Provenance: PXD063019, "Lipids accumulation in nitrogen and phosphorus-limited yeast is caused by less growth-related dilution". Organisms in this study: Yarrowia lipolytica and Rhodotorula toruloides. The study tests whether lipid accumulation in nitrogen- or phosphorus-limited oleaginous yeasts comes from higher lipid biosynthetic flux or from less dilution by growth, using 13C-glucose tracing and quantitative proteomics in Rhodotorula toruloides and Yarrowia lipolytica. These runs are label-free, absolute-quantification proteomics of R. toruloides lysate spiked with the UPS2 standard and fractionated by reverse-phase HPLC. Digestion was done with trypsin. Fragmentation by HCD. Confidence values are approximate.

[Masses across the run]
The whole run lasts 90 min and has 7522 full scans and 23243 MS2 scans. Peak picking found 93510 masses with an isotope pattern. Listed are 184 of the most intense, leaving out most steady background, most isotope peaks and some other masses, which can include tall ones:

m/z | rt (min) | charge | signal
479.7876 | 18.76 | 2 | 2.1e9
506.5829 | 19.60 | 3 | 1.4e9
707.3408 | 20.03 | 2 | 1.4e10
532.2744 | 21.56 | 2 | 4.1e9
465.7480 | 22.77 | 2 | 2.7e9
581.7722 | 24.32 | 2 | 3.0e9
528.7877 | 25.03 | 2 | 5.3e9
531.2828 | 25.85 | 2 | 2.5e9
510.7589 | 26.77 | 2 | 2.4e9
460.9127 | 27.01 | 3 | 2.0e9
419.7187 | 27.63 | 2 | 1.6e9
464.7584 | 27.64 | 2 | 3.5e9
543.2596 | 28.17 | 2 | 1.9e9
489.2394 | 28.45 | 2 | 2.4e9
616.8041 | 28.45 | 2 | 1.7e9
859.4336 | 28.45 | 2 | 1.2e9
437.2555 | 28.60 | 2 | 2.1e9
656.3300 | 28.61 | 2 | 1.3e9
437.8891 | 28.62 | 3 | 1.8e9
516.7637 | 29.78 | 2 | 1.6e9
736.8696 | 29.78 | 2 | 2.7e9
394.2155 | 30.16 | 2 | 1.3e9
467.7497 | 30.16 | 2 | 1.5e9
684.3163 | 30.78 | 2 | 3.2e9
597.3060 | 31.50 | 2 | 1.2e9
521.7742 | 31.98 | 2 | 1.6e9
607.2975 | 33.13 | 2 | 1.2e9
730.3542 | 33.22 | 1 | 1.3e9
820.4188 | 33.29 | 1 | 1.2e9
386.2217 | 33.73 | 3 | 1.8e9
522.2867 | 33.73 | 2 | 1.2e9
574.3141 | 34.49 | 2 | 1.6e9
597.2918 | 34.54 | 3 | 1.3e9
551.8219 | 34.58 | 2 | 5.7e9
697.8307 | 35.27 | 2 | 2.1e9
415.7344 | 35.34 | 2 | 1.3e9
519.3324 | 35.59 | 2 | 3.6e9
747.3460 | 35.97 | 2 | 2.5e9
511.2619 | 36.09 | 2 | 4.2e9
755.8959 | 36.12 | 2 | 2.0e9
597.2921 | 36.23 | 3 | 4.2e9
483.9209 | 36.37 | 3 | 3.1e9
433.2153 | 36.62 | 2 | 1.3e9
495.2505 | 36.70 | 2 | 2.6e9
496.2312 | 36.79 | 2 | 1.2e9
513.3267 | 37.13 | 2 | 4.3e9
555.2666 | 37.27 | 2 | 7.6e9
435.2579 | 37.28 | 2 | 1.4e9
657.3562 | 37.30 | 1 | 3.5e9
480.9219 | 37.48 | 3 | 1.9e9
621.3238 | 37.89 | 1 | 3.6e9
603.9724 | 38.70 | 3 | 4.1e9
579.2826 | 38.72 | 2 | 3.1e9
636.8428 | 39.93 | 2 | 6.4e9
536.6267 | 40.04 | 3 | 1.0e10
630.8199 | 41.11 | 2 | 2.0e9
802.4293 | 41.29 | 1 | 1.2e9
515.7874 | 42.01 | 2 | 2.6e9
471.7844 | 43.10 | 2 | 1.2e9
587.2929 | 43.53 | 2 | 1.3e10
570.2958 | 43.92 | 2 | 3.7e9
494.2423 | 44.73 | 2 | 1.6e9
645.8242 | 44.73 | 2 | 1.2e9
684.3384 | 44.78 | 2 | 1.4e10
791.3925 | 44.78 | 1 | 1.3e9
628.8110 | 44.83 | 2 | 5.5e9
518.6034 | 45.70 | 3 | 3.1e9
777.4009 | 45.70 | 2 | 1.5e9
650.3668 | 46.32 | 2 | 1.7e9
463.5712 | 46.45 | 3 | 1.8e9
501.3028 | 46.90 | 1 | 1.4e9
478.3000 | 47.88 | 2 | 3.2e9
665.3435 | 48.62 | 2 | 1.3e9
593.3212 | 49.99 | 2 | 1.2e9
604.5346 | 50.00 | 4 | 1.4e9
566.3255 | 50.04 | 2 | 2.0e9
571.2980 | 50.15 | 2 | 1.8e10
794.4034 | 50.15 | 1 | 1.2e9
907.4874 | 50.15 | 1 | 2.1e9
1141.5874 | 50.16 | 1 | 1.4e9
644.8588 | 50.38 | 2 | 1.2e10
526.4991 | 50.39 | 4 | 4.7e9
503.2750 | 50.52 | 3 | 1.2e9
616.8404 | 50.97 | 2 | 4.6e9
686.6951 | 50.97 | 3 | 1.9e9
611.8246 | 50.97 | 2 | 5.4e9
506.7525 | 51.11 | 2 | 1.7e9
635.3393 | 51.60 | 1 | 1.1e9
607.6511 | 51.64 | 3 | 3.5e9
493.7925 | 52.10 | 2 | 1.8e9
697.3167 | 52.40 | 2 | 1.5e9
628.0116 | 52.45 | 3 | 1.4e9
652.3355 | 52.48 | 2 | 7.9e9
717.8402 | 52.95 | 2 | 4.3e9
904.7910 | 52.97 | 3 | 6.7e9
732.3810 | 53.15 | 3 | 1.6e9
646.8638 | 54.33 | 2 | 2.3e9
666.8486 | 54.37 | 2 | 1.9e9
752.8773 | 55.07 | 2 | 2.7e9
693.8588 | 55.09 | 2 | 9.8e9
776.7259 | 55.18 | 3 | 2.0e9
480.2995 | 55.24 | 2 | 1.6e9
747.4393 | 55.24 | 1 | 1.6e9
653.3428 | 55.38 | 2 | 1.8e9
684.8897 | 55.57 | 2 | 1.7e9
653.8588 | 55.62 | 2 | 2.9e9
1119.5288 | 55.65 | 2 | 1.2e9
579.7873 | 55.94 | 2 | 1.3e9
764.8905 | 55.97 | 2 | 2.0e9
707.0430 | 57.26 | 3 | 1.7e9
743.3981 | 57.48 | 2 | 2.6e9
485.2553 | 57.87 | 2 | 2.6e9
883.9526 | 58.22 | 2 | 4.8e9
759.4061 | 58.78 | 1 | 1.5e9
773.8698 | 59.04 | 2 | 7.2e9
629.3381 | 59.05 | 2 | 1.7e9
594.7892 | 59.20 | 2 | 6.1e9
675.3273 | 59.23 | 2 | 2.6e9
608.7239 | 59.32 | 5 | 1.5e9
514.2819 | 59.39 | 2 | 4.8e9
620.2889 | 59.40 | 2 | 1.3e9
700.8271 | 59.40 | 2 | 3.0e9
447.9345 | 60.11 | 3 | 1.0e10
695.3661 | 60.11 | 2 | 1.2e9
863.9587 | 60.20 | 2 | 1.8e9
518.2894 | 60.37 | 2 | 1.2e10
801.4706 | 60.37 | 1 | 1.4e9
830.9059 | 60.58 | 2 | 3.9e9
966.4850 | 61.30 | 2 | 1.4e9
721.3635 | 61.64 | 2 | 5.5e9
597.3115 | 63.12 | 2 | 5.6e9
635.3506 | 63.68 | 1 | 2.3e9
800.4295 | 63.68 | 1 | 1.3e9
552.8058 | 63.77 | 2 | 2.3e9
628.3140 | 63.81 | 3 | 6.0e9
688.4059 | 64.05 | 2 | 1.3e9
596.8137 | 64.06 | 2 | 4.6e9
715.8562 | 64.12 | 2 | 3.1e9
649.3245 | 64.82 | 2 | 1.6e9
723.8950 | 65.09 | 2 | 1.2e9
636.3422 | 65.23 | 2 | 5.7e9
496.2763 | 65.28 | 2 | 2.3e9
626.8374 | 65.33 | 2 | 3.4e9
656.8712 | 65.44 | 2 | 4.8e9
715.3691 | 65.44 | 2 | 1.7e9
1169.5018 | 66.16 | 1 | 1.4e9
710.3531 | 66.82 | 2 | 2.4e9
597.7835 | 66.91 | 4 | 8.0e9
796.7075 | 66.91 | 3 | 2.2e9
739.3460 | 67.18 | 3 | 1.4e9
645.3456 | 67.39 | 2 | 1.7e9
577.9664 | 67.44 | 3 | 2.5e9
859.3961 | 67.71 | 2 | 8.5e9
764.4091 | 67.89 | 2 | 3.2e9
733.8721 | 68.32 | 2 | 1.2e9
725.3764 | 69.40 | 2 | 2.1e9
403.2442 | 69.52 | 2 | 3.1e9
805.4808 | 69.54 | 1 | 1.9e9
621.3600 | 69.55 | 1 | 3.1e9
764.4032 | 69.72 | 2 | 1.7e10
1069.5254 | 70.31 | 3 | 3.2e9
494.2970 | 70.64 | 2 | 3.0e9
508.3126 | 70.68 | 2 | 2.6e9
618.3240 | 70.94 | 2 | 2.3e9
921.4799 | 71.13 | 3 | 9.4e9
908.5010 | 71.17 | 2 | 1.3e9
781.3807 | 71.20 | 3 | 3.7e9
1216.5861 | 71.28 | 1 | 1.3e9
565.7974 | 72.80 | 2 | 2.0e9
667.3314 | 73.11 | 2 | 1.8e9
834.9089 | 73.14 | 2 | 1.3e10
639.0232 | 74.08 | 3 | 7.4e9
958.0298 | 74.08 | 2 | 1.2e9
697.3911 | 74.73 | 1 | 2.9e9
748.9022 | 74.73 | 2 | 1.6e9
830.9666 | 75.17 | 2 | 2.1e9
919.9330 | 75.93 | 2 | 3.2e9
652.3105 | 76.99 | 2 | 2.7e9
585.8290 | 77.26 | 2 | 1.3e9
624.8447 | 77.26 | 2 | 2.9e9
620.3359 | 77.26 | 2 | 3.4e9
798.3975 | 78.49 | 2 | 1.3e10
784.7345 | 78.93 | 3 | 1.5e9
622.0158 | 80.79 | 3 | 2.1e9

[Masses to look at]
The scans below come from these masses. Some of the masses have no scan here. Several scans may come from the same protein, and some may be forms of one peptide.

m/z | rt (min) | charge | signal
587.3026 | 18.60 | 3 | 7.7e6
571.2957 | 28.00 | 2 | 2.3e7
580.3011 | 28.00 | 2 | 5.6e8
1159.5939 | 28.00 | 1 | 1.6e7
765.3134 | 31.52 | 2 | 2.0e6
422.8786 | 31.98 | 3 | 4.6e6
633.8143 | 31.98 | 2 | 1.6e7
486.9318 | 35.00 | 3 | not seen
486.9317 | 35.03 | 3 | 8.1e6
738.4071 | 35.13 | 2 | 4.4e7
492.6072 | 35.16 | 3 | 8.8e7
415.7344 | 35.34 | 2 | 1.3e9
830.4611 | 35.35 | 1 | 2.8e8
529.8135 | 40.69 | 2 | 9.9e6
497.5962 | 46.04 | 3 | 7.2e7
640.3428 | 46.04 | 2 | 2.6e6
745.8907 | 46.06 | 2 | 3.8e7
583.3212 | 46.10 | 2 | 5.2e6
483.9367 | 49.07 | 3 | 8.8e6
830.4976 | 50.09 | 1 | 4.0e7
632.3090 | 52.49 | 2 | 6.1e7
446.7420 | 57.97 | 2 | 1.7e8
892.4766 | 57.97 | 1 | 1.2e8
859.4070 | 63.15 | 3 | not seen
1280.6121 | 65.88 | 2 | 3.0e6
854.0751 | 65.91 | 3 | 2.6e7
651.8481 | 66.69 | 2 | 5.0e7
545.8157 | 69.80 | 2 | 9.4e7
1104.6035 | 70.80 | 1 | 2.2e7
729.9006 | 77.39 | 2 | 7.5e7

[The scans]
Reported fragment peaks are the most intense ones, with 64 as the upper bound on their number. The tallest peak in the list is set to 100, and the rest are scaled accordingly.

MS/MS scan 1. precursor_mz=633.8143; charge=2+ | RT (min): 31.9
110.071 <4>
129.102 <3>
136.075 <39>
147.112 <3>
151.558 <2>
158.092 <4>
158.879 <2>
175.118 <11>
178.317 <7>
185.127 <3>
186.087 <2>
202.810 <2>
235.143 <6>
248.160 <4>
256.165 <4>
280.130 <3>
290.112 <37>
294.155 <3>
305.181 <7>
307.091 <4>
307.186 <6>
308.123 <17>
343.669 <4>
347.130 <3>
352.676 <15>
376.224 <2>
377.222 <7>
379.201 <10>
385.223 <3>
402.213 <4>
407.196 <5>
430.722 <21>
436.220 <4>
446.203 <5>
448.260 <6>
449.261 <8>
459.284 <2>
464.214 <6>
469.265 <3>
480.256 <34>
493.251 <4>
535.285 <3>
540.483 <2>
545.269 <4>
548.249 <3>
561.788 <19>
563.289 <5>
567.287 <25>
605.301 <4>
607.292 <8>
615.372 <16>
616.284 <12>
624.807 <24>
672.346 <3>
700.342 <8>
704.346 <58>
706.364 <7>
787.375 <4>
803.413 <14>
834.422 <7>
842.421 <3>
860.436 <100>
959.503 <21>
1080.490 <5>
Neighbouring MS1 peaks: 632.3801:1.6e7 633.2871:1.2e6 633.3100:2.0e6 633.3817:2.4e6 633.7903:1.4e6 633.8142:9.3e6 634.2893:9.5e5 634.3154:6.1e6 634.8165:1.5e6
Matched peaks: 175.118 (y1), 480.256 (y4), 567.287 (y5), 704.346 (y6), 352.676 (y6++), 803.413 (y7), 402.213 (y7++), 860.436 (y8), 430.722 (y8++), 959.503 (y9), 561.788 (y10++), 605.301 (y11++), 308.123 (b3), 407.196 (b4), 464.214 (b5), 563.289 (b6), 700.342 (b7), 787.375 (b8), 158.092 (y1-NH3), 343.669 (y6-H2O++), 842.421 (y8-H2O), 290.112 (b3-H2O), 446.203 (b5-H2O), 545.269 (b6-H2O), 280.130 (a3), 436.220 (a5), 535.285 (a6), 672.346 (a7), 624.807 (precursor-H2O++), 256.165 (int VGV), 294.155 (int GVH), 110.071 (immonium H), 136.075 (immonium Y)
Best candidate: GSYVGVHSTGFR
Certainty: very high, 99%
Source protein: ATP-dependent RNA helicase SUB2 (RHTO0S_05e02608g, A0A061B046)

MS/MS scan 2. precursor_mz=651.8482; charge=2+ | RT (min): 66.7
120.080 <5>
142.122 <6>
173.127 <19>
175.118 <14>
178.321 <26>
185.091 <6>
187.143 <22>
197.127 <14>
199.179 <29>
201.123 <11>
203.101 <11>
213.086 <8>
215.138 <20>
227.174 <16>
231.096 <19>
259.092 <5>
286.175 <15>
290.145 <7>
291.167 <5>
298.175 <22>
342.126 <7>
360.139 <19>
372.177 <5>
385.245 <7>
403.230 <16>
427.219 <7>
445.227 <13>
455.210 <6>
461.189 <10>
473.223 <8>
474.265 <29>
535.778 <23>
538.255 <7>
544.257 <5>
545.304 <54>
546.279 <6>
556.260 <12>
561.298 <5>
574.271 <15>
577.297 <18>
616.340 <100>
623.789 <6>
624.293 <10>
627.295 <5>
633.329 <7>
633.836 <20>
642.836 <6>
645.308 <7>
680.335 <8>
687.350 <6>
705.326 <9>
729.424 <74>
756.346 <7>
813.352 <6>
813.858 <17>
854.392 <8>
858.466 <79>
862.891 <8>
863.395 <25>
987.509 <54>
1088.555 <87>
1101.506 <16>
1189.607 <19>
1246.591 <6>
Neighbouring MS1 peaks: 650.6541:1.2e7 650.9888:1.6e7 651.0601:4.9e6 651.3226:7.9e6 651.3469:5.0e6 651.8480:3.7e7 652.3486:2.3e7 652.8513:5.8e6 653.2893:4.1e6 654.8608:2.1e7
Matched peaks: 175.118 (y1), 290.145 (y2), 403.230 (y3), 474.265 (y4), 545.304 (y5), 616.340 (y6), 729.424 (y7), 858.466 (y8), 987.509 (y9), 1088.555 (y10), 1189.607 (y11), 215.138 (b2), 445.227 (b4), 574.271 (b5), 687.350 (b6), 535.778 (y10-H2O++), 197.127 (b2-H2O), 298.175 (b3-H2O), 427.219 (b4-H2O), 556.260 (b5-H2O), 187.143 (a2), 546.279 (a5), 642.836 (precursor-H2O++), 185.091 (int TT-H2O), 203.101 (int TT), 213.086 (int TE-H2O), 231.096 (int TE), 259.092 (int EE), 342.126 (int TEE-H2O), 360.139 (int TEE), 372.177 (int EEI), 461.189 (int TTEE), 473.223 (int TEEI)
Best candidate: LTTEEIAAALDR
Certainty: very high, 99%
Source protein: Proteasome subunit alpha type (RHTO0S_08e02960g, A0A061B9G7)

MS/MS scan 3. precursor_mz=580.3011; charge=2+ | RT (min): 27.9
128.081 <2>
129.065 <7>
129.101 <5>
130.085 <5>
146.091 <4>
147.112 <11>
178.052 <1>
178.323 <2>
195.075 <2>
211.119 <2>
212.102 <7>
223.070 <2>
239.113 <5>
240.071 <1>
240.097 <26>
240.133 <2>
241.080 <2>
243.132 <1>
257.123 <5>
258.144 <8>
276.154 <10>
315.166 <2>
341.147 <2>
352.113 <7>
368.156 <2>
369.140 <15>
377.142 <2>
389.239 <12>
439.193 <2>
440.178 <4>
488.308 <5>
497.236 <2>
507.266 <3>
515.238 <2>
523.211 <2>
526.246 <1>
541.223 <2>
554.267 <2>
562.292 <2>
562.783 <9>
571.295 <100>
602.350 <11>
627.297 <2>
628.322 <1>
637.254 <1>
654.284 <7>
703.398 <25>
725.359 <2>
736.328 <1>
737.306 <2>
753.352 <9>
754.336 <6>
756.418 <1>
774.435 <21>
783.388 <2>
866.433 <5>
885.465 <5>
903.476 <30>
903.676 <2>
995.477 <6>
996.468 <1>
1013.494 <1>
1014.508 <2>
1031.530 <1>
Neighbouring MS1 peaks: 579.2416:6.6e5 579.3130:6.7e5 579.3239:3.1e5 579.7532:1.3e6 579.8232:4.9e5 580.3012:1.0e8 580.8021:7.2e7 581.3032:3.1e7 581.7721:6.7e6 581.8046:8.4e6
Matched peaks: 147.112 (y1), 276.154 (y2), 389.239 (y3), 488.308 (y4), 602.350 (y5), 703.398 (y6), 774.435 (y7), 903.476 (y8), 1031.530 (y9), 257.123 (b2), 1013.494 (b9), 129.101 (y1-H2O), 130.085 (y1-NH3), 258.144 (y2-H2O), 756.418 (y7-H2O), 885.465 (y8-H2O), 1014.508 (y9-NH3), 507.266 (y9-H2O++), 239.113 (b2-H2O), 240.097 (b2-NH3), 368.156 (b3-H2O), 369.140 (b3-NH3), 439.193 (b4-H2O), 440.178 (b4-NH3), 541.223 (b5-NH3), 654.284 (b6-H2O), 753.352 (b7-H2O), 754.336 (b7-NH3), 866.433 (b8-H2O), 995.477 (b9-H2O), 996.468 (b9-NH3), 571.295 (precursor-H2O++), 243.132 (int LE), 315.166 (int TNV)
Best candidate: QQEATNVLEK
Certainty: very high, 99%
Source protein: Proteasome subunit alpha type (RHTO0S_08e02960g, A0A061B9G7)

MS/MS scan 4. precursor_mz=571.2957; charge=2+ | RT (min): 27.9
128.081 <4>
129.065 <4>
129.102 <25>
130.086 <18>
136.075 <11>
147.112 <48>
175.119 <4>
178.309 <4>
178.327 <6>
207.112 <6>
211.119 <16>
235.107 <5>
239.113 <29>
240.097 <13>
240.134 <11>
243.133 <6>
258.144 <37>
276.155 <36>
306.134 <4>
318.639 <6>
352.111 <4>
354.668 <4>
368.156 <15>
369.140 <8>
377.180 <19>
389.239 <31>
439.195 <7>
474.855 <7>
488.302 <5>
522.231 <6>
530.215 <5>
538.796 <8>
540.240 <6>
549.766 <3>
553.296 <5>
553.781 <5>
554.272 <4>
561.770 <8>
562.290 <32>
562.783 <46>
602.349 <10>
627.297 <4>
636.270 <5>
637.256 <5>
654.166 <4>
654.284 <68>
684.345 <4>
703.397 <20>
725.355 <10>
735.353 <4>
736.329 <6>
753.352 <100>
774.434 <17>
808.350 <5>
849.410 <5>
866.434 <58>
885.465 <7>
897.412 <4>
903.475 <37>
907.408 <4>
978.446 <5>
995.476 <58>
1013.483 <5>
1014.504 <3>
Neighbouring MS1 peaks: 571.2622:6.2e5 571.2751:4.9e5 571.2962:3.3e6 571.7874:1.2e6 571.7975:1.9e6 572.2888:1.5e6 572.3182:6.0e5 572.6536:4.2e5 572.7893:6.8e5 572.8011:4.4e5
Against scan 3, this peptide measures about 18.01 Da lighter. The peaks in common include scan 3's y1, y2, y3, y4, y5, y6 and y7. Moved by the same mass: that scan's b9 to 995.476, y8 to 885.465.
Matched peaks: 147.112 (y1), 276.155 (y2), 389.239 (y3), 488.302 (y4), 602.349 (y5), 703.397 (y6), 774.434 (y7), 885.465 (y8), 368.156 (b3), 439.195 (b4), 540.240 (b5), 654.284 (b6), 753.352 (b7), 866.434 (b8), 995.476 (b9), 129.102 (y1-H2O), 130.086 (y1-NH3), 258.144 (y2-H2O), 239.113 (b2-H2O), 240.097 (b2-NH3), 522.231 (b5-H2O), 636.270 (b6-H2O), 637.256 (b6-NH3), 736.329 (b7-NH3), 849.410 (b8-NH3), 978.446 (b9-NH3), 725.355 (a7), 562.290 (precursor-H2O++), 562.783 (precursor-NH3++), 243.133 (int LE)
Best candidate: QQE(-18.01)ATNVLEK
Certainty: moderate, 65%
Source protein: Proteasome subunit alpha type (RHTO0S_08e02960g, A0A061B9G7), if the peptide is right

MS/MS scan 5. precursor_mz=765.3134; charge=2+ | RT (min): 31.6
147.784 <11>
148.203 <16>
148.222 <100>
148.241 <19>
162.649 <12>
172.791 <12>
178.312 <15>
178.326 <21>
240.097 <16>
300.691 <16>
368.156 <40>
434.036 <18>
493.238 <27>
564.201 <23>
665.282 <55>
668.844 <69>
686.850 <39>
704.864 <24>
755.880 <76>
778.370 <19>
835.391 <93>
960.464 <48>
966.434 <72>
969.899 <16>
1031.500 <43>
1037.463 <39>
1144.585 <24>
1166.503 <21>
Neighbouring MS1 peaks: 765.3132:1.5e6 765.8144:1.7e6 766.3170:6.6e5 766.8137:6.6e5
Matched peaks: 493.238 (y5), 665.282 (y7), 778.370 (y8), 835.391 (y9), 966.434 (y10), 1037.463 (y11), 1166.503 (y12), 564.201 (b5)
Best candidate: TDM(+15.99)EAMGLGDGSSSR
Certainty: very high, 99%
Source protein: Elongation factor 1 alpha-like protein (FGENESH: predicted gene_6.338, A0A0K3CGA3)

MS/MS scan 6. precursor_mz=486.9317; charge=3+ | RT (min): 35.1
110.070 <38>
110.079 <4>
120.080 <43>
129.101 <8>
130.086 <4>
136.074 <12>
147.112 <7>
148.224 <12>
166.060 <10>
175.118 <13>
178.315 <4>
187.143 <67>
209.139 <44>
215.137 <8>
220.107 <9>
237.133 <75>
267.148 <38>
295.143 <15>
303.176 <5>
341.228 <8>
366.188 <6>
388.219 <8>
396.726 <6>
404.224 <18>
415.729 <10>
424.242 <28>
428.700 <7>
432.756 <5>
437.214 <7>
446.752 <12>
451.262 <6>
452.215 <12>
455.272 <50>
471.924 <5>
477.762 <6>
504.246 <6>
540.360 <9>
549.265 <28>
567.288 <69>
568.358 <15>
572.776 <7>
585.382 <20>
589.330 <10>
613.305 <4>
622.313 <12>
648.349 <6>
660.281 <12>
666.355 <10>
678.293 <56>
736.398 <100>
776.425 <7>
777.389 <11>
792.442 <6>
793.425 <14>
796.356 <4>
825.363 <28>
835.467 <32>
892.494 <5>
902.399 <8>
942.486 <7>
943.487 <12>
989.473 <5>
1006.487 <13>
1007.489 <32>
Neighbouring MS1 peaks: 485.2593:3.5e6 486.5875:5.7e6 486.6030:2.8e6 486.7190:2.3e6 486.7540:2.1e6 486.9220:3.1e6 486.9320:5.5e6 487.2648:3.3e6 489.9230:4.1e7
Matched peaks: 175.118 (y1), 303.176 (y2), 404.224 (y3), 567.288 (y4), 666.355 (y5), 341.228 (b3), 455.272 (b4), 568.358 (b5), 793.425 (b7), 892.494 (b8), 446.752 (b8++), 777.389 (y6-NH3), 437.214 (y7-H2O++), 648.349 (b6-NH3), 540.360 (a5), 136.074 (immonium Y)
Best candidate: RIANIN(-17.03)QVYTQR
Certainty: low, 45%
Not ruled out: RIANINQ(-17.03)VYTQR (very low, 30%)
Source protein: Proteasome subunit alpha type (RHTO0S_08e02960g, A0A061B9G7), if the peptide is right

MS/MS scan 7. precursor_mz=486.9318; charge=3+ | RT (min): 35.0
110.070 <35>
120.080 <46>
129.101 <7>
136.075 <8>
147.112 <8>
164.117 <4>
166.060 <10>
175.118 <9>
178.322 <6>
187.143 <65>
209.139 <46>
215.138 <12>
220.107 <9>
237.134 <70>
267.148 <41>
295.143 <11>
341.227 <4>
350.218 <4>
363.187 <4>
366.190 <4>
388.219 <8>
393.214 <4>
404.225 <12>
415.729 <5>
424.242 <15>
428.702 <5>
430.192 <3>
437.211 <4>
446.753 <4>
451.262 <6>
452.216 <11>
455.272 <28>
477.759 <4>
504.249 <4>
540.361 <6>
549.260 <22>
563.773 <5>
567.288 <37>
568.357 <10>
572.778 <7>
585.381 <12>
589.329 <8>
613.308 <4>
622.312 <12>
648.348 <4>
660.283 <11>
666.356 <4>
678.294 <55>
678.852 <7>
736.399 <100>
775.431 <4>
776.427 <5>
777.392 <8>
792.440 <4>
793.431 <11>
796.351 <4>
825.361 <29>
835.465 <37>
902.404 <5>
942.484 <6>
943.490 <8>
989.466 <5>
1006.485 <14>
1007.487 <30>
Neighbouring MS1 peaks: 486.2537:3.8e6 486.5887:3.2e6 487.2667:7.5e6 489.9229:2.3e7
Matched peaks: 175.118 (y1), 404.225 (y3), 567.288 (y4), 666.356 (y5), 341.227 (b3), 455.272 (b4), 568.357 (b5), 793.431 (b7), 446.753 (b8++), 777.392 (y6-NH3), 437.211 (y7-H2O++), 648.348 (b6-NH3), 540.361 (a5), 136.075 (immonium Y)
Best candidate: RIANIN(-17.03)QVYTQR
Certainty: low, 45%
Not ruled out: RIANINQ(-17.03)VYTQR (very low, 30%)
Source protein: Proteasome subunit alpha type (RHTO0S_08e02960g, A0A061B9G7), if the peptide is right

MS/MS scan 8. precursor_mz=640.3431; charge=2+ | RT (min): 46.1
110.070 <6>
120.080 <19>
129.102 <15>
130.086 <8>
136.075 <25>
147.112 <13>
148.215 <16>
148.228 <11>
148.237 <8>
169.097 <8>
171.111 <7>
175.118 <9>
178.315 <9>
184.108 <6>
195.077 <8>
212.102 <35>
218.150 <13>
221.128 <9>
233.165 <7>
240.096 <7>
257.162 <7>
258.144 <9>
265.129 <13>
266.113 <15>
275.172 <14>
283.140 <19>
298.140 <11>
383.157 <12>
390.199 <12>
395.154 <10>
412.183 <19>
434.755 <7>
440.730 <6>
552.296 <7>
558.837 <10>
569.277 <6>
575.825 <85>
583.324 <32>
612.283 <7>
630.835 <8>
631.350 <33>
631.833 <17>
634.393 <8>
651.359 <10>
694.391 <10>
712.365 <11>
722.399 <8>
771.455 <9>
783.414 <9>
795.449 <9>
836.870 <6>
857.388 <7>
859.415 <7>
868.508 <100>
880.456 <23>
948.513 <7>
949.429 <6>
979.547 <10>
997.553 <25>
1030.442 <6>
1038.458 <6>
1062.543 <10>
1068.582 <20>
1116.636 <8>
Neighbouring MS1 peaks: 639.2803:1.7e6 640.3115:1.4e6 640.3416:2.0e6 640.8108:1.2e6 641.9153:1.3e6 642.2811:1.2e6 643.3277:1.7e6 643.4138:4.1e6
Matched peaks: 147.112 (y1), 218.150 (y2), 634.393 (y6), 771.455 (y7), 868.508 (y8), 434.755 (y8++), 997.553 (y9), 1068.582 (y10), 583.324 (y11++), 212.102 (b2), 283.140 (b3), 412.183 (b4), 1062.543 (b10), 129.102 (y1-H2O), 130.086 (y1-NH3), 979.547 (y9-H2O), 195.077 (b2-NH3), 265.129 (b3-H2O), 266.113 (b3-NH3), 395.154 (b4-NH3), 184.108 (a2), 631.350 (precursor-H2O++), 631.833 (precursor-NH3++), 169.097 (int PA), 171.111 (int GL), 298.140 (int PAE), 552.296 (int PHFGL), 651.359 (int PHFGLV), 110.070 (immonium H), 120.080 (immonium F)
Best candidate: NPAEPHFGLVAK
Certainty: very high, 99%
Source protein: Mini-chromosome maintenance complex-binding protein (Rt10032_c16g5595, A0A511KMH3)

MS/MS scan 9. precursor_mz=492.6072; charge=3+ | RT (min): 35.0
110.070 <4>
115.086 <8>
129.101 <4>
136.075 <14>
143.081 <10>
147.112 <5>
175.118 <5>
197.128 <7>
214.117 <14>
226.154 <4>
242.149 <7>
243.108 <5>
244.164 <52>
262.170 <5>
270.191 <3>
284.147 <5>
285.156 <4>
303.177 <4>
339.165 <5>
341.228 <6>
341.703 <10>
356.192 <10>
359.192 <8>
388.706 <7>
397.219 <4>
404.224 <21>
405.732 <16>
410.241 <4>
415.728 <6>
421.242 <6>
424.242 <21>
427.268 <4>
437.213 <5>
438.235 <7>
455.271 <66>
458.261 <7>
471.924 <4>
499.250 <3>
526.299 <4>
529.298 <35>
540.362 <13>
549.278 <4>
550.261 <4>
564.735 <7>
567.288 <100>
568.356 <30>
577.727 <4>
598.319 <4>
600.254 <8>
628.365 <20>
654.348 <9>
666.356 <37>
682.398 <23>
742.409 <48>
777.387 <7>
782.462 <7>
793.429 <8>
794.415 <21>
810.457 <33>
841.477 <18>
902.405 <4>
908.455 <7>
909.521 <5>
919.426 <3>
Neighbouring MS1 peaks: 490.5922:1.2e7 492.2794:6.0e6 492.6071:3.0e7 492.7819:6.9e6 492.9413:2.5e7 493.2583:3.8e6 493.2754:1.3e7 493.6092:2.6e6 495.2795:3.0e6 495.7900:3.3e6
Matched peaks: 175.118 (y1), 303.177 (y2), 404.224 (y3), 567.288 (y4), 284.147 (y4++), 666.356 (y5), 794.415 (y6), 908.455 (y7), 270.191 (b2), 341.228 (b3), 455.271 (b4), 568.356 (b5), 682.398 (b6), 341.703 (b6++), 810.457 (b7), 405.732 (b7++), 909.521 (b8), 549.278 (y4-H2O), 550.261 (y4-NH3), 777.387 (y6-NH3), 388.706 (y6-H2O++), 793.429 (b7-NH3), 397.219 (b7-NH3++), 540.362 (a5), 782.462 (a7), 243.108 (int NQ), 136.075 (immonium Y)
Best candidate: RIANINQVYTQR
Certainty: very high, 99%
Source protein: Proteasome subunit alpha type (RHTO0S_08e02960g, A0A061B9G7)
Further peaks fit a co-eluting peptide: AAVNVAVDPK, 2+, precursor 492.28. Ions: 143.081 (b2), 147.112 (y1), 242.149 (b3), 244.164 (y2), 356.192 (b4), 359.192 (y3), 458.261 (y4), 526.299 (b6), 529.298 (y5), 628.365 (y6), 742.409 (y7), 841.477 (y8)

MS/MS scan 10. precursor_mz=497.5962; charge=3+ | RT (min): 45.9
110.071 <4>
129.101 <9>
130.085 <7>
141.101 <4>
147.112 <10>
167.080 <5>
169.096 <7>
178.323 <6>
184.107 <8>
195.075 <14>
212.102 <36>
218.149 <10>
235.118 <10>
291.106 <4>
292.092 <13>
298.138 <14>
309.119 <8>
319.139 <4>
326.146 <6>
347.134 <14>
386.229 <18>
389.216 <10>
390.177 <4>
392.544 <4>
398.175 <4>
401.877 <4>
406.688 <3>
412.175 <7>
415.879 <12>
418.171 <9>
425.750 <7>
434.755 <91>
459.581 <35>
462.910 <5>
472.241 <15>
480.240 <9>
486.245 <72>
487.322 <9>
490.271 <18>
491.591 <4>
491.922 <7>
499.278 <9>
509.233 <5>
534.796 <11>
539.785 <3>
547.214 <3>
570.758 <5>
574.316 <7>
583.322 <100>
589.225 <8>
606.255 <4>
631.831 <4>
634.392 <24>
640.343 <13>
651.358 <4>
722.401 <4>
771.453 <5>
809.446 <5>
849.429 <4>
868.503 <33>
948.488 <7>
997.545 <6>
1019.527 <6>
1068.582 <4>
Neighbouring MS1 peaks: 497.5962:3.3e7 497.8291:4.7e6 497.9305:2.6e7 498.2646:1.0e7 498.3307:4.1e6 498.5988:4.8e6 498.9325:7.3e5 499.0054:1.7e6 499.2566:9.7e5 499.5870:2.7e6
Relative to scan 8, this peptide measures about 211.10 Da heavier. The two peak together, so the shorter may have broken off the longer in the ion source. Recurring here: that scan's y2, y6, y7, y8, y8++, y9, y10 and y11++.
Matched peaks: 147.112 (y1), 218.149 (y2), 487.322 (y5), 634.392 (y6), 771.453 (y7), 386.229 (y7++), 868.503 (y8), 434.755 (y8++), 997.545 (y9), 499.278 (y9++), 1068.582 (y10), 534.796 (y10++), 583.322 (y11++), 389.216 (y11+++), 640.343 (y12++), 459.581 (y13+++), 212.102 (b2), 326.146 (b3), 129.101 (y1-H2O), 130.085 (y1-NH3), 490.271 (y9-H2O++), 574.316 (y11-H2O++), 631.831 (y12-NH3++), 195.075 (b2-NH3), 309.119 (b3-NH3), 606.255 (b6-NH3), 184.107 (a2), 491.591 (precursor-H2O+++), 491.922 (precursor-NH3+++), 141.101 (int PA-CO), 169.096 (int PA), 235.118 (int PH), 298.138 (int PAE), 509.233 (int PNPAE), 651.358 (int PHFGLV), 110.071 (immonium H)
Best candidate: NPNPAEPHFGLVAK
Certainty: very high, 99%
Source protein: Mini-chromosome maintenance complex-binding protein (Rt10032_c16g5595, A0A511KMH3)

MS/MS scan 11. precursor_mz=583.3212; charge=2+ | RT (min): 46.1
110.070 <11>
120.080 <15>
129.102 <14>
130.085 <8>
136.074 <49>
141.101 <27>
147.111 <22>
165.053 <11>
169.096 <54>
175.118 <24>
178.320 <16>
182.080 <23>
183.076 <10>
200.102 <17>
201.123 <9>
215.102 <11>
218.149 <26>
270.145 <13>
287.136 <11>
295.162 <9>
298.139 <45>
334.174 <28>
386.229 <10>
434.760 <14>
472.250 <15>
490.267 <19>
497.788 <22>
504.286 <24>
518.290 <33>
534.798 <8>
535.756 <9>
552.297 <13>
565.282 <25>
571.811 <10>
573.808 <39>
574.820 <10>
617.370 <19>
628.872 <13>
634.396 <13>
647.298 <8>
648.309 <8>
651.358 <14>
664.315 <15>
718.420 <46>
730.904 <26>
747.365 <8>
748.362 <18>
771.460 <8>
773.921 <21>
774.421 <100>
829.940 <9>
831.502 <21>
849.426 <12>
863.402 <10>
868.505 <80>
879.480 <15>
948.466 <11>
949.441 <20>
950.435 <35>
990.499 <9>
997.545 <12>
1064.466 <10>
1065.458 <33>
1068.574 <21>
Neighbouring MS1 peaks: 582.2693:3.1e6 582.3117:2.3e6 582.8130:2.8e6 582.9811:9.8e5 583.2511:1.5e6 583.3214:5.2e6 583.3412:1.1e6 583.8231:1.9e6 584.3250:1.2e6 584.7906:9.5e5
Compared with scan 8, this peptide measures about 114.04 Da lighter. Shared peaks include that scan's y1, y2, y6, y7, y8, y8++, y9 and y10. Moved by the same mass: that scan's b3 to 169.096 (b2 here), b4 to 298.139 (b3 here).
Matched peaks: 147.111 (y1), 218.149 (y2), 634.396 (y6), 771.460 (y7), 386.229 (y7++), 868.505 (y8), 434.760 (y8++), 997.545 (y9), 1068.574 (y10), 534.798 (y10++), 169.096 (b2), 298.139 (b3), 849.426 (b8), 129.102 (y1-H2O), 130.085 (y1-NH3), 201.123 (y2-NH3), 617.370 (y6-NH3), 490.267 (y9-H2O++), 141.101 (a2), 270.145 (a3), 574.820 (precursor-NH3++), 651.358 (int PHFGLV), 110.070 (immonium H), 120.080 (immonium F)
Best candidate: PAEPHFGLVAK
Certainty: very high, 99%
Source protein: Mini-chromosome maintenance complex-binding protein (Rt10032_c16g5595, A0A511KMH3)

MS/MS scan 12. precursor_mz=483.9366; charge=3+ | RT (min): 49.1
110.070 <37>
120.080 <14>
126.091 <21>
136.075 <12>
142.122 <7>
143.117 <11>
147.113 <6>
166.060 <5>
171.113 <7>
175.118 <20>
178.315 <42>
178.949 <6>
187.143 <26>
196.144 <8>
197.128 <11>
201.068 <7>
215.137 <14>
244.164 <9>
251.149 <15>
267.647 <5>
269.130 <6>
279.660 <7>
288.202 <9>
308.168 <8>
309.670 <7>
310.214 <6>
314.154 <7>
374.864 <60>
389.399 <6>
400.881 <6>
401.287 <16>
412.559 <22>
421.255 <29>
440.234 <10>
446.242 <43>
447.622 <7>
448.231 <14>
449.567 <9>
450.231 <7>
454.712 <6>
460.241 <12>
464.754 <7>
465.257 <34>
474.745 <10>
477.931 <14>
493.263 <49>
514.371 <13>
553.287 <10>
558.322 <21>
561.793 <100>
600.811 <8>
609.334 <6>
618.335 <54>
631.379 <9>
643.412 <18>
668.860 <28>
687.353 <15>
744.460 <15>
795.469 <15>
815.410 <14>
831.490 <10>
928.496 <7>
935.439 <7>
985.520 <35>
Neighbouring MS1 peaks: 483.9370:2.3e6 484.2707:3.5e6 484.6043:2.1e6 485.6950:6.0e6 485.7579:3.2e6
Matched peaks: 175.118 (y1), 421.255 (y3), 558.322 (y4), 279.660 (y4++), 687.353 (y5), 815.410 (y6), 928.496 (y7), 464.754 (y7++), 985.520 (y8), 493.263 (y8++), 561.793 (y9++), 374.864 (y9+++), 618.335 (y10++), 412.559 (y10+++), 668.860 (y11++), 446.242 (y11+++), 215.137 (b2), 553.287 (y9-NH3++), 197.128 (b2-H2O), 310.214 (b3-H2O), 187.143 (a2), 477.931 (precursor-H2O+++), 143.117 (int GL-CO), 171.113 (int GL), 251.149 (int LH), 110.070 (immonium H), 120.080 (immonium F)
Best candidate: LTLHGLQQ(+0.98)HFVR
Certainty: high, 95%
Source protein: ATP-dependent RNA helicase SUB2 (RHTO0S_05e02608g, A0A061B046)

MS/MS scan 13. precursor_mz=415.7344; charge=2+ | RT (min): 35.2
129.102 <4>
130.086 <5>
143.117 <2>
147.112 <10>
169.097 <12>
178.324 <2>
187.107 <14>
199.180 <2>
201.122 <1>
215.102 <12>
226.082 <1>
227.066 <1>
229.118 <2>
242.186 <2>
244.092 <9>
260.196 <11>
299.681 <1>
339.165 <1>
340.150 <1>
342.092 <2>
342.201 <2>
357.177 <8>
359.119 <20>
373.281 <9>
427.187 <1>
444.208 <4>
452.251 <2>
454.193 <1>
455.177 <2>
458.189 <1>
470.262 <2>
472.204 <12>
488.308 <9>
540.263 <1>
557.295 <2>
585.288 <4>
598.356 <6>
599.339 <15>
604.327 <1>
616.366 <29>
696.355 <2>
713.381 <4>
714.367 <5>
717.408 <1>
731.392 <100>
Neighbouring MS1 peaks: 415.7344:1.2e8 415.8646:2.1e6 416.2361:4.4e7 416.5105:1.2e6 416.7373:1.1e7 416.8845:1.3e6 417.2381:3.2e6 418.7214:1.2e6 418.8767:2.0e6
Matched peaks: 147.112 (y1), 260.196 (y2), 373.281 (y3), 488.308 (y4), 616.366 (y5), 731.392 (y6), 215.102 (b2), 458.189 (b4), 129.102 (y1-H2O), 130.086 (y1-NH3), 242.186 (y2-H2O), 598.356 (y5-H2O), 599.339 (y5-NH3), 299.681 (y5-H2O++), 713.381 (y6-H2O), 714.367 (y6-NH3), 187.107 (a2), 201.122 (int DL-CO), 229.118 (int DL), 244.092 (int DQ), 342.201 (int DLL), 357.177 (int QDL), 359.119 (int DQD), 470.262 (int QDLL), 472.204 (int DQDL)
Best candidate: VDQDLLK
Certainty: very high, 98%
Source protein: ATP-dependent RNA helicase SUB2 (RHTO0S_05e02608g, A0A061B046)

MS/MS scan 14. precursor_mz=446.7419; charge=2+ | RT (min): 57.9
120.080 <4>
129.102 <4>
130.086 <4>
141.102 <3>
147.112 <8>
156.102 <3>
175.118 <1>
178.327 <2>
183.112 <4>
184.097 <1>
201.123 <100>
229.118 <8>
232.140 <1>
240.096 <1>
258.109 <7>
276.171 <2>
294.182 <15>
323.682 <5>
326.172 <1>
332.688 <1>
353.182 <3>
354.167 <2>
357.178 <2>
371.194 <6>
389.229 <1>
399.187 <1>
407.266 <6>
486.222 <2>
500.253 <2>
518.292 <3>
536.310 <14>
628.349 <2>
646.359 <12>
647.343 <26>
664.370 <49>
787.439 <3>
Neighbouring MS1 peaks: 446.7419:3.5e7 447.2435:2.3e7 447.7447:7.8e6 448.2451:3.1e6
Matched peaks: 147.112 (y1), 294.182 (y2), 407.266 (y3), 536.310 (y4), 664.370 (y5), 332.688 (y5++), 389.229 (y6++), 229.118 (b2), 357.178 (b3), 486.222 (b4), 129.102 (y1-H2O), 130.086 (y1-NH3), 276.171 (y2-H2O), 518.292 (y4-H2O), 646.359 (y5-H2O), 647.343 (y5-NH3), 323.682 (y5-H2O++), 201.123 (a2), 240.096 (int QE-H2O), 258.109 (int QE), 353.182 (int IQE-H2O), 371.194 (int IQE), 120.080 (immonium F)
Best candidate: DIQEIFK
Certainty: high, 95%
Source protein: ATP-dependent RNA helicase SUB2 (RHTO0S_05e02608g, A0A061B046)

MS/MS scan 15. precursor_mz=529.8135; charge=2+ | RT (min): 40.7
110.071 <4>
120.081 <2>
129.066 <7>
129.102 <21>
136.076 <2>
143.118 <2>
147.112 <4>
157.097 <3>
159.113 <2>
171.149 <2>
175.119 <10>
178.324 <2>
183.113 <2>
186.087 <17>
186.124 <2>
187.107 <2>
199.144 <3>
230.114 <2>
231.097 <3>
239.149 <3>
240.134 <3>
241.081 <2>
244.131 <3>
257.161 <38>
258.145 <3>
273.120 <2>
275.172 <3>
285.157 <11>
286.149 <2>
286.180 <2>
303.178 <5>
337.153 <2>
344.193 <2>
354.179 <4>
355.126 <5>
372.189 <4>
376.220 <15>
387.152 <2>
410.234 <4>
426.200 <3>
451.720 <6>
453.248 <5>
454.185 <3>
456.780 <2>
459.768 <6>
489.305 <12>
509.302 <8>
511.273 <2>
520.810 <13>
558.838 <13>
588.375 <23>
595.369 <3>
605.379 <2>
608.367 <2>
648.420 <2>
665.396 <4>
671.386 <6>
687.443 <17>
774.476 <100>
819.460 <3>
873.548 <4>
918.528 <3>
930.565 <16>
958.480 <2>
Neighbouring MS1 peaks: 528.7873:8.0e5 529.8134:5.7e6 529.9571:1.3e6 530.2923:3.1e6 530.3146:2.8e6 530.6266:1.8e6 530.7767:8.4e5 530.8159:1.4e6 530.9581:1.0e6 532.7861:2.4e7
Matched peaks: 147.112 (y1), 275.172 (y2), 376.220 (y3), 489.305 (y4), 588.375 (y5), 687.443 (y6), 774.476 (y7), 873.548 (y8), 930.565 (y9), 129.066 (b2), 186.087 (b3), 285.157 (b4), 372.189 (b5), 129.102 (y1-H2O), 257.161 (y2-H2O), 258.145 (y2-NH3), 286.180 (y5-NH3++), 456.780 (y9-H2O++), 354.179 (b5-H2O), 453.248 (b6-H2O), 665.396 (b8-H2O), 344.193 (a5), 520.810 (precursor-H2O++), 157.097 (int GV), 159.113 (int VS-CO), 171.149 (int VV-CO), 187.107 (int VS), 199.144 (int VV), 230.114 (int TQ), 244.131 (int GVS)
Best candidate: GAGVSVVITQK
Certainty: very high, 99%
Source protein: Proteasome subunit alpha type (RHTO0S_08e02960g, A0A061B9G7)

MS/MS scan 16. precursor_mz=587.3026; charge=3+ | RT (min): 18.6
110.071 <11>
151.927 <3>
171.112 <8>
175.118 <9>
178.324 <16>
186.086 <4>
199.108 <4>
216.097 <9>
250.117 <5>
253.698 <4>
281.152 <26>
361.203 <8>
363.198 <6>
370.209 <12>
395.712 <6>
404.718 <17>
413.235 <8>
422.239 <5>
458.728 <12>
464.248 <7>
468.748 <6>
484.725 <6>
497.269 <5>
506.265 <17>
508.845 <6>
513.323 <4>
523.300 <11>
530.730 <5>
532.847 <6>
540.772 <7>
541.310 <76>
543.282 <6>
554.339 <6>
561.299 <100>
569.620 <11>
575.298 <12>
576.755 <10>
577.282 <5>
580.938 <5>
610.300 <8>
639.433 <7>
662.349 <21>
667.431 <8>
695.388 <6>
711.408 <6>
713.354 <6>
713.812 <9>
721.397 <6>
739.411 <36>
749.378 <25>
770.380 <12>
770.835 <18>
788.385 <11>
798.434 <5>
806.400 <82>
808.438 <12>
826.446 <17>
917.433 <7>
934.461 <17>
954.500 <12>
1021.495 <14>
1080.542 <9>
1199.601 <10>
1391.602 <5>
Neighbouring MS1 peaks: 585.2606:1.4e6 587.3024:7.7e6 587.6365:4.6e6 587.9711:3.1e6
Matched peaks: 175.118 (y1), 363.198 (y3), 464.248 (y4), 561.299 (y5), 281.152 (y5++), 662.349 (y6), 749.378 (y7), 806.400 (y8), 934.461 (y9), 1021.495 (y10), 610.300 (y12++), 541.310 (b5), 739.411 (b7), 370.209 (b7++), 826.446 (b8), 954.500 (b9), 506.265 (b10++), 1199.601 (b12), 788.385 (y8-H2O), 917.433 (y9-NH3), 458.728 (y9-H2O++), 523.300 (b5-H2O), 721.397 (b7-H2O), 361.203 (b7-H2O++), 808.438 (b8-H2O), 404.718 (b8-H2O++), 468.748 (b9-H2O++), 1080.542 (b11-H2O), 540.772 (b11-H2O++), 171.112 (int PT-CO), 186.086 (int QG), 199.108 (int PT), 216.097 (int SQ)
Best candidate: VRSPTPTSQGSTPTSTR
Certainty: very high, 99%
Source protein: Hamartin protein-domain containing protein (FGENESH: predicted gene_4.188, A0A0K3CH82)

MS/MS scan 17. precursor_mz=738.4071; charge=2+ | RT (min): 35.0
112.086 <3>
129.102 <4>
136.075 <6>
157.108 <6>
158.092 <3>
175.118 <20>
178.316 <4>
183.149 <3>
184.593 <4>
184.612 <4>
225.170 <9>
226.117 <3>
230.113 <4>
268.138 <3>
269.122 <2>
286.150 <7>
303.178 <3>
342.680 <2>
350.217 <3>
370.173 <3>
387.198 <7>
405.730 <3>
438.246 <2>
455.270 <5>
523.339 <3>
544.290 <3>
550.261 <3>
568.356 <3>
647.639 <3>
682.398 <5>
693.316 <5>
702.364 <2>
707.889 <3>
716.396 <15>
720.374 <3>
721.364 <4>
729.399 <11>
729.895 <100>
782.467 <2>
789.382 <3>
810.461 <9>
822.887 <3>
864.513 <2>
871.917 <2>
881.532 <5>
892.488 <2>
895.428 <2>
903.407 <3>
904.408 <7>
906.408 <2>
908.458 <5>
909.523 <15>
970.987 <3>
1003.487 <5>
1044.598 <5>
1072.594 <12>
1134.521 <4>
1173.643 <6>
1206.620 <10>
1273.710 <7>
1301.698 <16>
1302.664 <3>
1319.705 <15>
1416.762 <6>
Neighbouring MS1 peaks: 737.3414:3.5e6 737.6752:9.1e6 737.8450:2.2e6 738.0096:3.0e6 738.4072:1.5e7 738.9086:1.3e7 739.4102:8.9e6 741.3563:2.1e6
Same neutral mass as scan 9, in a different charge state and at about the same time. The peaks in common include that scan's b5, b6, b7, b7++, b8, y1, y2 and y7.
Matched peaks: 175.118 (y1), 303.178 (y2), 908.458 (y7), 1206.620 (y10), 1319.705 (y11), 455.270 (b4), 568.356 (b5), 682.398 (b6), 810.461 (b7), 405.730 (b7++), 909.523 (b8), 1072.594 (b9), 1173.643 (b10), 1301.698 (b11), 157.108 (y1-H2O), 158.092 (y1-NH3), 286.150 (y2-NH3), 387.198 (y3-NH3), 550.261 (y4-NH3), 1302.664 (y11-NH3), 438.246 (b4-NH3), 892.488 (b8-NH3), 782.467 (a7), 881.532 (a8), 1044.598 (a9), 729.399 (precursor-H2O++), 729.895 (precursor-NH3++), 230.113 (int TQ), 112.086 (immonium R-NH3), 136.075 (immonium Y)
Best candidate: RIANINQVYTQR
Certainty: very high, 99%
Source protein: Proteasome subunit alpha type (RHTO0S_08e02960g, A0A061B9G7)

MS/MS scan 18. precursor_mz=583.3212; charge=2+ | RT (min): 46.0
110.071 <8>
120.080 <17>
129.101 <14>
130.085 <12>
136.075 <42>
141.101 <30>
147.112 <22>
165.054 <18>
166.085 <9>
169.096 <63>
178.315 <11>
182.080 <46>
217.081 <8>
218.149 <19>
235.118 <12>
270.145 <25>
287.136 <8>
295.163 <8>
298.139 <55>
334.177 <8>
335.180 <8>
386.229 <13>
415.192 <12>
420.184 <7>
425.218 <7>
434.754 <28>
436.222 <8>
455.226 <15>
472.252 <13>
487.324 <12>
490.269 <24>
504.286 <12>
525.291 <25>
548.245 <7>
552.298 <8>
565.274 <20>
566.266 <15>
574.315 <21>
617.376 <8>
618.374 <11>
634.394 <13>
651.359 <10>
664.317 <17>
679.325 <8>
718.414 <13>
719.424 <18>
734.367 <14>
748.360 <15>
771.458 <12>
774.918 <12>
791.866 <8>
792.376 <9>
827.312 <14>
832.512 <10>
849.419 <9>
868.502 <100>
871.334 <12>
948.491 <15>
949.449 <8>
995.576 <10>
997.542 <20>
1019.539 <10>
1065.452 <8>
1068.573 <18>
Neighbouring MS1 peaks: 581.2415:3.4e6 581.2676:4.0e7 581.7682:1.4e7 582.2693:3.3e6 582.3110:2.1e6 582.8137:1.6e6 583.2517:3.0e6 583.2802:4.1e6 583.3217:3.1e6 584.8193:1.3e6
Same precursor as scan 11 and at about the same time. Shared peaks include that scan's y2, y6, y7, y7++, y8, y8++, y9 and y10.
Matched peaks: 147.112 (y1), 218.149 (y2), 487.324 (y5), 634.394 (y6), 771.458 (y7), 386.229 (y7++), 868.502 (y8), 434.754 (y8++), 997.542 (y9), 1068.573 (y10), 169.096 (b2), 298.139 (b3), 679.325 (b6), 849.419 (b8), 425.218 (b8++), 948.491 (b9), 1019.539 (b10), 129.101 (y1-H2O), 130.085 (y1-NH3), 617.376 (y6-NH3), 490.269 (y9-H2O++), 141.101 (a2), 270.145 (a3), 574.315 (precursor-H2O++), 235.118 (int PH), 651.359 (int PHFGLV), 110.071 (immonium H), 120.080 (immonium F)
Best candidate: PAEPHFGLVAK
Certainty: very high, 99%
Source protein: Mini-chromosome maintenance complex-binding protein (Rt10032_c16g5595, A0A511KMH3)

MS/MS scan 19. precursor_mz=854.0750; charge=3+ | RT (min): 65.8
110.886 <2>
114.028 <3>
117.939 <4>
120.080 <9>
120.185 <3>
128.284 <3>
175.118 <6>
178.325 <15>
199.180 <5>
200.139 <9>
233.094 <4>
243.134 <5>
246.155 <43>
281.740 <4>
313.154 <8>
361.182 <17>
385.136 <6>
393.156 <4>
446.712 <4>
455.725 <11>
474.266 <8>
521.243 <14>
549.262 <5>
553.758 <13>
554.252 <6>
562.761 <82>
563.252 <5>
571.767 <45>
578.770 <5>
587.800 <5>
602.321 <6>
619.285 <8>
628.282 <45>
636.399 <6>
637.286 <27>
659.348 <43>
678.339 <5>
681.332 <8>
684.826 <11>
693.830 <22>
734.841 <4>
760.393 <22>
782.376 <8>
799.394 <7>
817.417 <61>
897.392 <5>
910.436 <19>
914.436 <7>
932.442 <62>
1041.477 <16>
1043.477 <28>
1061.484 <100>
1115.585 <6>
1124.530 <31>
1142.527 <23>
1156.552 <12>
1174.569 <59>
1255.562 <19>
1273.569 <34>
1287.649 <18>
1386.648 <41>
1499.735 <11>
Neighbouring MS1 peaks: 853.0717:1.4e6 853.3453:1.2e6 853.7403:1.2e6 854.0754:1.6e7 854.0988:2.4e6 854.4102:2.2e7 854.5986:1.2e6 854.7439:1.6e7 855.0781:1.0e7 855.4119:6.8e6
Matched peaks: 175.118 (y1), 246.155 (y2), 361.182 (y3), 474.266 (y4), 602.321 (y5), 659.348 (y6), 760.393 (y7), 817.417 (y8), 932.442 (y9), 1061.484 (y10), 1174.569 (y11), 1287.649 (y12), 681.332 (b6), 782.376 (b7), 910.436 (b8), 455.725 (b8++), 1041.477 (b9), 521.243 (b9++), 1142.527 (b10), 571.767 (b10++), 1273.569 (b11), 637.286 (b11++), 1386.648 (b12), 693.830 (b12++), 1499.735 (b13), 914.436 (y9-H2O), 1043.477 (y10-H2O), 1156.552 (y11-H2O), 446.712 (b8-H2O++), 562.761 (b10-H2O++), 563.252 (b10-NH3++), 1255.562 (b11-H2O), 628.282 (b11-H2O++), 684.826 (b12-H2O++), 200.139 (a2), 233.094 (int MT), 243.134 (int IE)
Best candidate: NISHTQTQMTMLIEDGTGQIDAR
Certainty: very high, 99%
Source protein: Mini-chromosome maintenance complex-binding protein (Rt10032_c16g5595, A0A511KMH3)

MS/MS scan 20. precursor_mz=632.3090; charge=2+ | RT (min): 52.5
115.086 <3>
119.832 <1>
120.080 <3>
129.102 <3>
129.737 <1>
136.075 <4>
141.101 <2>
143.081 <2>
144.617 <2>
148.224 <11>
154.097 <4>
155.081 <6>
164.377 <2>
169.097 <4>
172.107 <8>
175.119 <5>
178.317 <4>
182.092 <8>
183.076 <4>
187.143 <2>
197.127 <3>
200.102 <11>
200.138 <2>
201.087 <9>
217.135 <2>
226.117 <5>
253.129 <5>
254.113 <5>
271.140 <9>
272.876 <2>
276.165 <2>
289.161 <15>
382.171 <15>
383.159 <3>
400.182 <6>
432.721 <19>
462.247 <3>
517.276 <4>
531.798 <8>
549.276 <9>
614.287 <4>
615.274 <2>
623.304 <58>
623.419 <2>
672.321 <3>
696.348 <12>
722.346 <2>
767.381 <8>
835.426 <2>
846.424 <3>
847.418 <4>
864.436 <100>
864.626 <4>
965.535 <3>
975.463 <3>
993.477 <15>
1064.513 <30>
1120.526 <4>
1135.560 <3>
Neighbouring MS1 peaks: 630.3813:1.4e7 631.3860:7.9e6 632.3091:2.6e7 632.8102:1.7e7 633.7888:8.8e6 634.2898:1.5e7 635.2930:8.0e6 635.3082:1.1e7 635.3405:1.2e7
Matched peaks: 175.119 (y1), 276.165 (y2), 462.247 (y3), 549.276 (y4), 696.348 (y5), 767.381 (y6), 864.436 (y7), 432.721 (y7++), 993.477 (y8), 1064.513 (y9), 1135.560 (y10), 200.102 (b2), 271.140 (b3), 400.182 (b4), 846.424 (y7-H2O), 847.418 (y7-NH3), 975.463 (y8-H2O), 182.092 (b2-H2O), 183.076 (b2-NH3), 253.129 (b3-H2O), 254.113 (b3-NH3), 382.171 (b4-H2O), 383.159 (b4-NH3), 172.107 (a2), 623.304 (precursor-H2O++), 115.086 (int AA-CO), 141.101 (int PA-CO), 143.081 (int AA), 169.097 (int PA), 201.087 (int AE), 120.080 (immonium F)
Best candidate: QAAEPAFSWTR
Certainty: very high, 99%
Source protein: NADPH-dependent diflavin oxidoreductase 1 (TAH18, A0A511KMC4)

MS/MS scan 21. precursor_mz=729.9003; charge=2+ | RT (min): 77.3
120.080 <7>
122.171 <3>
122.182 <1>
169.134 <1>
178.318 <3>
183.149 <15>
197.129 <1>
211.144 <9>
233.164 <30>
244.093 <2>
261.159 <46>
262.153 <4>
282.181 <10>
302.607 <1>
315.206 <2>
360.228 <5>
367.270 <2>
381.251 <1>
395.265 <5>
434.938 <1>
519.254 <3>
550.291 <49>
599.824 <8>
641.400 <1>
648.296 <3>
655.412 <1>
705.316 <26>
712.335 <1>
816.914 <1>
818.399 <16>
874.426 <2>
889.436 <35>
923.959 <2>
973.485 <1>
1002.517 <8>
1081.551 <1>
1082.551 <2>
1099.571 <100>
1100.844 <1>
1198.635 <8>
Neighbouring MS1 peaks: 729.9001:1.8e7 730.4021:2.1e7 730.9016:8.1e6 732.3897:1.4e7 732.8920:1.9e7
Matched peaks: 262.153 (y2), 519.254 (y4), 648.296 (y5), 705.316 (y6), 818.399 (y7), 889.436 (y8), 1002.517 (y9), 1099.571 (y10), 550.291 (y10++), 1198.635 (y11), 599.824 (y11++), 261.159 (b2), 360.228 (b3), 641.400 (b6), 1082.551 (y10-NH3), 233.164 (a2), 169.134 (int VP-CO), 183.149 (int PI-CO), 197.129 (int VP), 211.144 (int PI), 282.181 (int PIA), 381.251 (int VPIA), 395.265 (int PIAI), 120.080 (immonium F)
Best candidate: FLVPIAIGEQESR
Certainty: very high, 99%
Source protein: Proteophosphoglycan 5 (AAT19DRAFT_10335, A0A2T0A0E3)

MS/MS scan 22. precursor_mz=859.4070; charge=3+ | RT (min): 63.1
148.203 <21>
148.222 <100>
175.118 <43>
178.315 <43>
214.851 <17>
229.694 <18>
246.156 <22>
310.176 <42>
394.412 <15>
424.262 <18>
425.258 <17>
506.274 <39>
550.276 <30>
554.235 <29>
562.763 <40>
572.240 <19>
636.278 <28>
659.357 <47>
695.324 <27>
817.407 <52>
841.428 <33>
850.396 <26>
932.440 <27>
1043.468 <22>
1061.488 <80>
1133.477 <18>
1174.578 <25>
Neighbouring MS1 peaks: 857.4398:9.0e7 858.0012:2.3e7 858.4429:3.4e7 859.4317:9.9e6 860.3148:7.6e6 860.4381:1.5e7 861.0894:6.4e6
Matched peaks: 175.118 (y1), 246.156 (y2), 659.357 (y6), 817.407 (y8), 932.440 (y9), 1061.488 (y10), 1174.578 (y11), 1043.468 (y10-H2O), 562.763 (b10-H2O++), 636.278 (b11-H2O++)
Best candidate: NISHTQTQMTM(+15.99)LIEDGTGQIDAR
Certainty: low, 50%
Not ruled out: NISHTQTQM(+15.99)TMLIEDGTGQIDAR (low, 40%)
Source protein: Mini-chromosome maintenance complex-binding protein (Rt10032_c16g5595, A0A511KMH3)

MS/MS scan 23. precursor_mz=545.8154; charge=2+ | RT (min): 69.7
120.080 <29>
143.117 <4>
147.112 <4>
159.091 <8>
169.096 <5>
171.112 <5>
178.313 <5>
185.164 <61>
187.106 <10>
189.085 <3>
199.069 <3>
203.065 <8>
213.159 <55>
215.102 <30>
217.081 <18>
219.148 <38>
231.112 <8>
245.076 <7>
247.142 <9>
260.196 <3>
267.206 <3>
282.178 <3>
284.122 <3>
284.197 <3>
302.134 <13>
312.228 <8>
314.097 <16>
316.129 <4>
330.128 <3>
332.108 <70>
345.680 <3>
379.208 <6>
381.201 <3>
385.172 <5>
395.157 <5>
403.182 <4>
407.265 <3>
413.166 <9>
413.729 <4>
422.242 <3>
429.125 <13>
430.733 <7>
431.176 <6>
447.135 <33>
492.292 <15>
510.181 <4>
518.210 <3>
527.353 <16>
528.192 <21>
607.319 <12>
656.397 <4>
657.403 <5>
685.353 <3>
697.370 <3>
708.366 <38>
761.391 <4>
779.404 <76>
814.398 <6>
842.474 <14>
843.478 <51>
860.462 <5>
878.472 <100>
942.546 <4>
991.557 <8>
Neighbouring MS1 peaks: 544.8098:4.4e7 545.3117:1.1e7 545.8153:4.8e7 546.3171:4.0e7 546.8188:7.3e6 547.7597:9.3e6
Matched peaks: 379.208 (y3), 492.292 (y4), 607.319 (y5), 708.366 (y6), 779.404 (y7), 878.472 (y8), 991.557 (y9), 213.159 (b2), 312.228 (b3), 345.680 (y6-H2O++), 761.391 (y7-H2O), 381.201 (y7-H2O++), 860.462 (y8-H2O), 430.733 (y8-H2O++), 185.164 (a2), 143.117 (int VA-CO), 171.112 (int VA), 189.085 (int TD-CO), 199.069 (int TD-H2O), 217.081 (int TD), 284.197 (int LVA), 120.080 (immonium F)
Best candidate: VLVATDIFGR
Certainty: very high, 99%
Source protein: ATP-dependent RNA helicase SUB2 (RHTO0S_05e02608g, A0A061B046)

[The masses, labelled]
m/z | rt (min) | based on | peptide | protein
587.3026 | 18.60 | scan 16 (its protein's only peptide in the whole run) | VRSPTPTSQGSTPTSTR | Hamartin protein-domain containing protein (A0A0K3CH82) (rests on one peptide)
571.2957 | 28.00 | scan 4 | QQE(-18.01)ATNVLEK (uncertain) | Proteasome subunit alpha type (A0A061B9G7), if the peptide is right
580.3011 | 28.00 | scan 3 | QQEATNVLEK | Proteasome subunit alpha type (A0A061B9G7)
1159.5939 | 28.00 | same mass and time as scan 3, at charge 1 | QQEATNVLEK | Proteasome subunit alpha type (A0A061B9G7)
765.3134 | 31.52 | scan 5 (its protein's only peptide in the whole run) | TDM(+15.99)EAMGLGDGSSSR | Elongation factor 1 alpha-like protein (A0A0K3CGA3) (rests on one peptide)
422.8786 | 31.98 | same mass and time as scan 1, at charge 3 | GSYVGVHSTGFR | ATP-dependent RNA helicase SUB2 (A0A061B046)
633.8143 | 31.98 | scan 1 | GSYVGVHSTGFR | ATP-dependent RNA helicase SUB2 (A0A061B046)
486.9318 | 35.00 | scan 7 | RIANIN(-17.03)QVYTQR (only a guess) | Proteasome subunit alpha type (A0A061B9G7), if the peptide is right
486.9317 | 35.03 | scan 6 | RIANIN(-17.03)QVYTQR (only a guess) | Proteasome subunit alpha type (A0A061B9G7), if the peptide is right
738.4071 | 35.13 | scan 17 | RIANINQVYTQR | Proteasome subunit alpha type (A0A061B9G7)
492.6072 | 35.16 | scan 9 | RIANINQVYTQR | Proteasome subunit alpha type (A0A061B9G7)
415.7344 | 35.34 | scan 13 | VDQDLLK | ATP-dependent RNA helicase SUB2 (A0A061B046)
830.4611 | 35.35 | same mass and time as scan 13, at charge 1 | VDQDLLK | ATP-dependent RNA helicase SUB2 (A0A061B046)
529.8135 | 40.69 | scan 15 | GAGVSVVITQK | Proteasome subunit alpha type (A0A061B9G7)
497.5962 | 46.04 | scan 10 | NPNPAEPHFGLVAK | Mini-chromosome maintenance complex-binding protein (A0A511KMH3)
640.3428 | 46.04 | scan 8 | NPAEPHFGLVAK | Mini-chromosome maintenance complex-binding protein (A0A511KMH3)
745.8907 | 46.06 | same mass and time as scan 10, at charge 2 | NPNPAEPHFGLVAK | Mini-chromosome maintenance complex-binding protein (A0A511KMH3)
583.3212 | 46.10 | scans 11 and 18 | PAEPHFGLVAK | Mini-chromosome maintenance complex-binding protein (A0A511KMH3)
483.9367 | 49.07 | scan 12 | LTLHGLQQ(+0.98)HFVR | ATP-dependent RNA helicase SUB2 (A0A061B046)
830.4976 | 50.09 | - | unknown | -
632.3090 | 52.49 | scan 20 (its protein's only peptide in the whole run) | QAAEPAFSWTR | TAH18 (rests on one peptide)
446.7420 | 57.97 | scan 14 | DIQEIFK | ATP-dependent RNA helicase SUB2 (A0A061B046)
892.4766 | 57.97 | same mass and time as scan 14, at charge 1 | DIQEIFK | ATP-dependent RNA helicase SUB2 (A0A061B046)
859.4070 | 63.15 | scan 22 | NISHTQTQMTM(+15.99)LIEDGTGQIDAR (site uncertain) | Mini-chromosome maintenance complex-binding protein (A0A511KMH3)
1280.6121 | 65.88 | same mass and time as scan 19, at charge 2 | NISHTQTQMTMLIEDGTGQIDAR | Mini-chromosome maintenance complex-binding protein (A0A511KMH3)
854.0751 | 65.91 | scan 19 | NISHTQTQMTMLIEDGTGQIDAR | Mini-chromosome maintenance complex-binding protein (A0A511KMH3)
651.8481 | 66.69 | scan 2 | LTTEEIAAALDR | Proteasome subunit alpha type (A0A061B9G7)
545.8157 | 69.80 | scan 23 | VLVATDIFGR | ATP-dependent RNA helicase SUB2 (A0A061B046)
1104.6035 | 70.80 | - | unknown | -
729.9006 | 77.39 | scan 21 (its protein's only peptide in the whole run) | FLVPIAIGEQESR | Proteophosphoglycan 5 (A0A2T0A0E3) (rests on one peptide)

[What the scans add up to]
- Scans 1, 12, 13, 14 and 23: 5 peptides of ATP-dependent RNA helicase SUB2 (RHTO0S_05e02608g, A0A061B046). These scans cover residues 50-61, 169-175, 225-231, 272-283 and 355-364 of its 441 residues.
- Scans 2, 3, 9, 15 and 17: 4 peptides of Proteasome subunit alpha type (RHTO0S_08e02960g, A0A061B9G7). These scans cover residues 41-51, 114-125, 169-178 and 232-243 of its 248 residues. Scans 4, 6 and 7 may belong here too.
- Scans 8, 10, 11, 18, 19 and 22: 4 peptides of Mini-chromosome maintenance complex-binding protein (Rt10032_c16g5595, A0A511KMH3). These scans cover residues 168-181 and 661-683 of its 859 residues.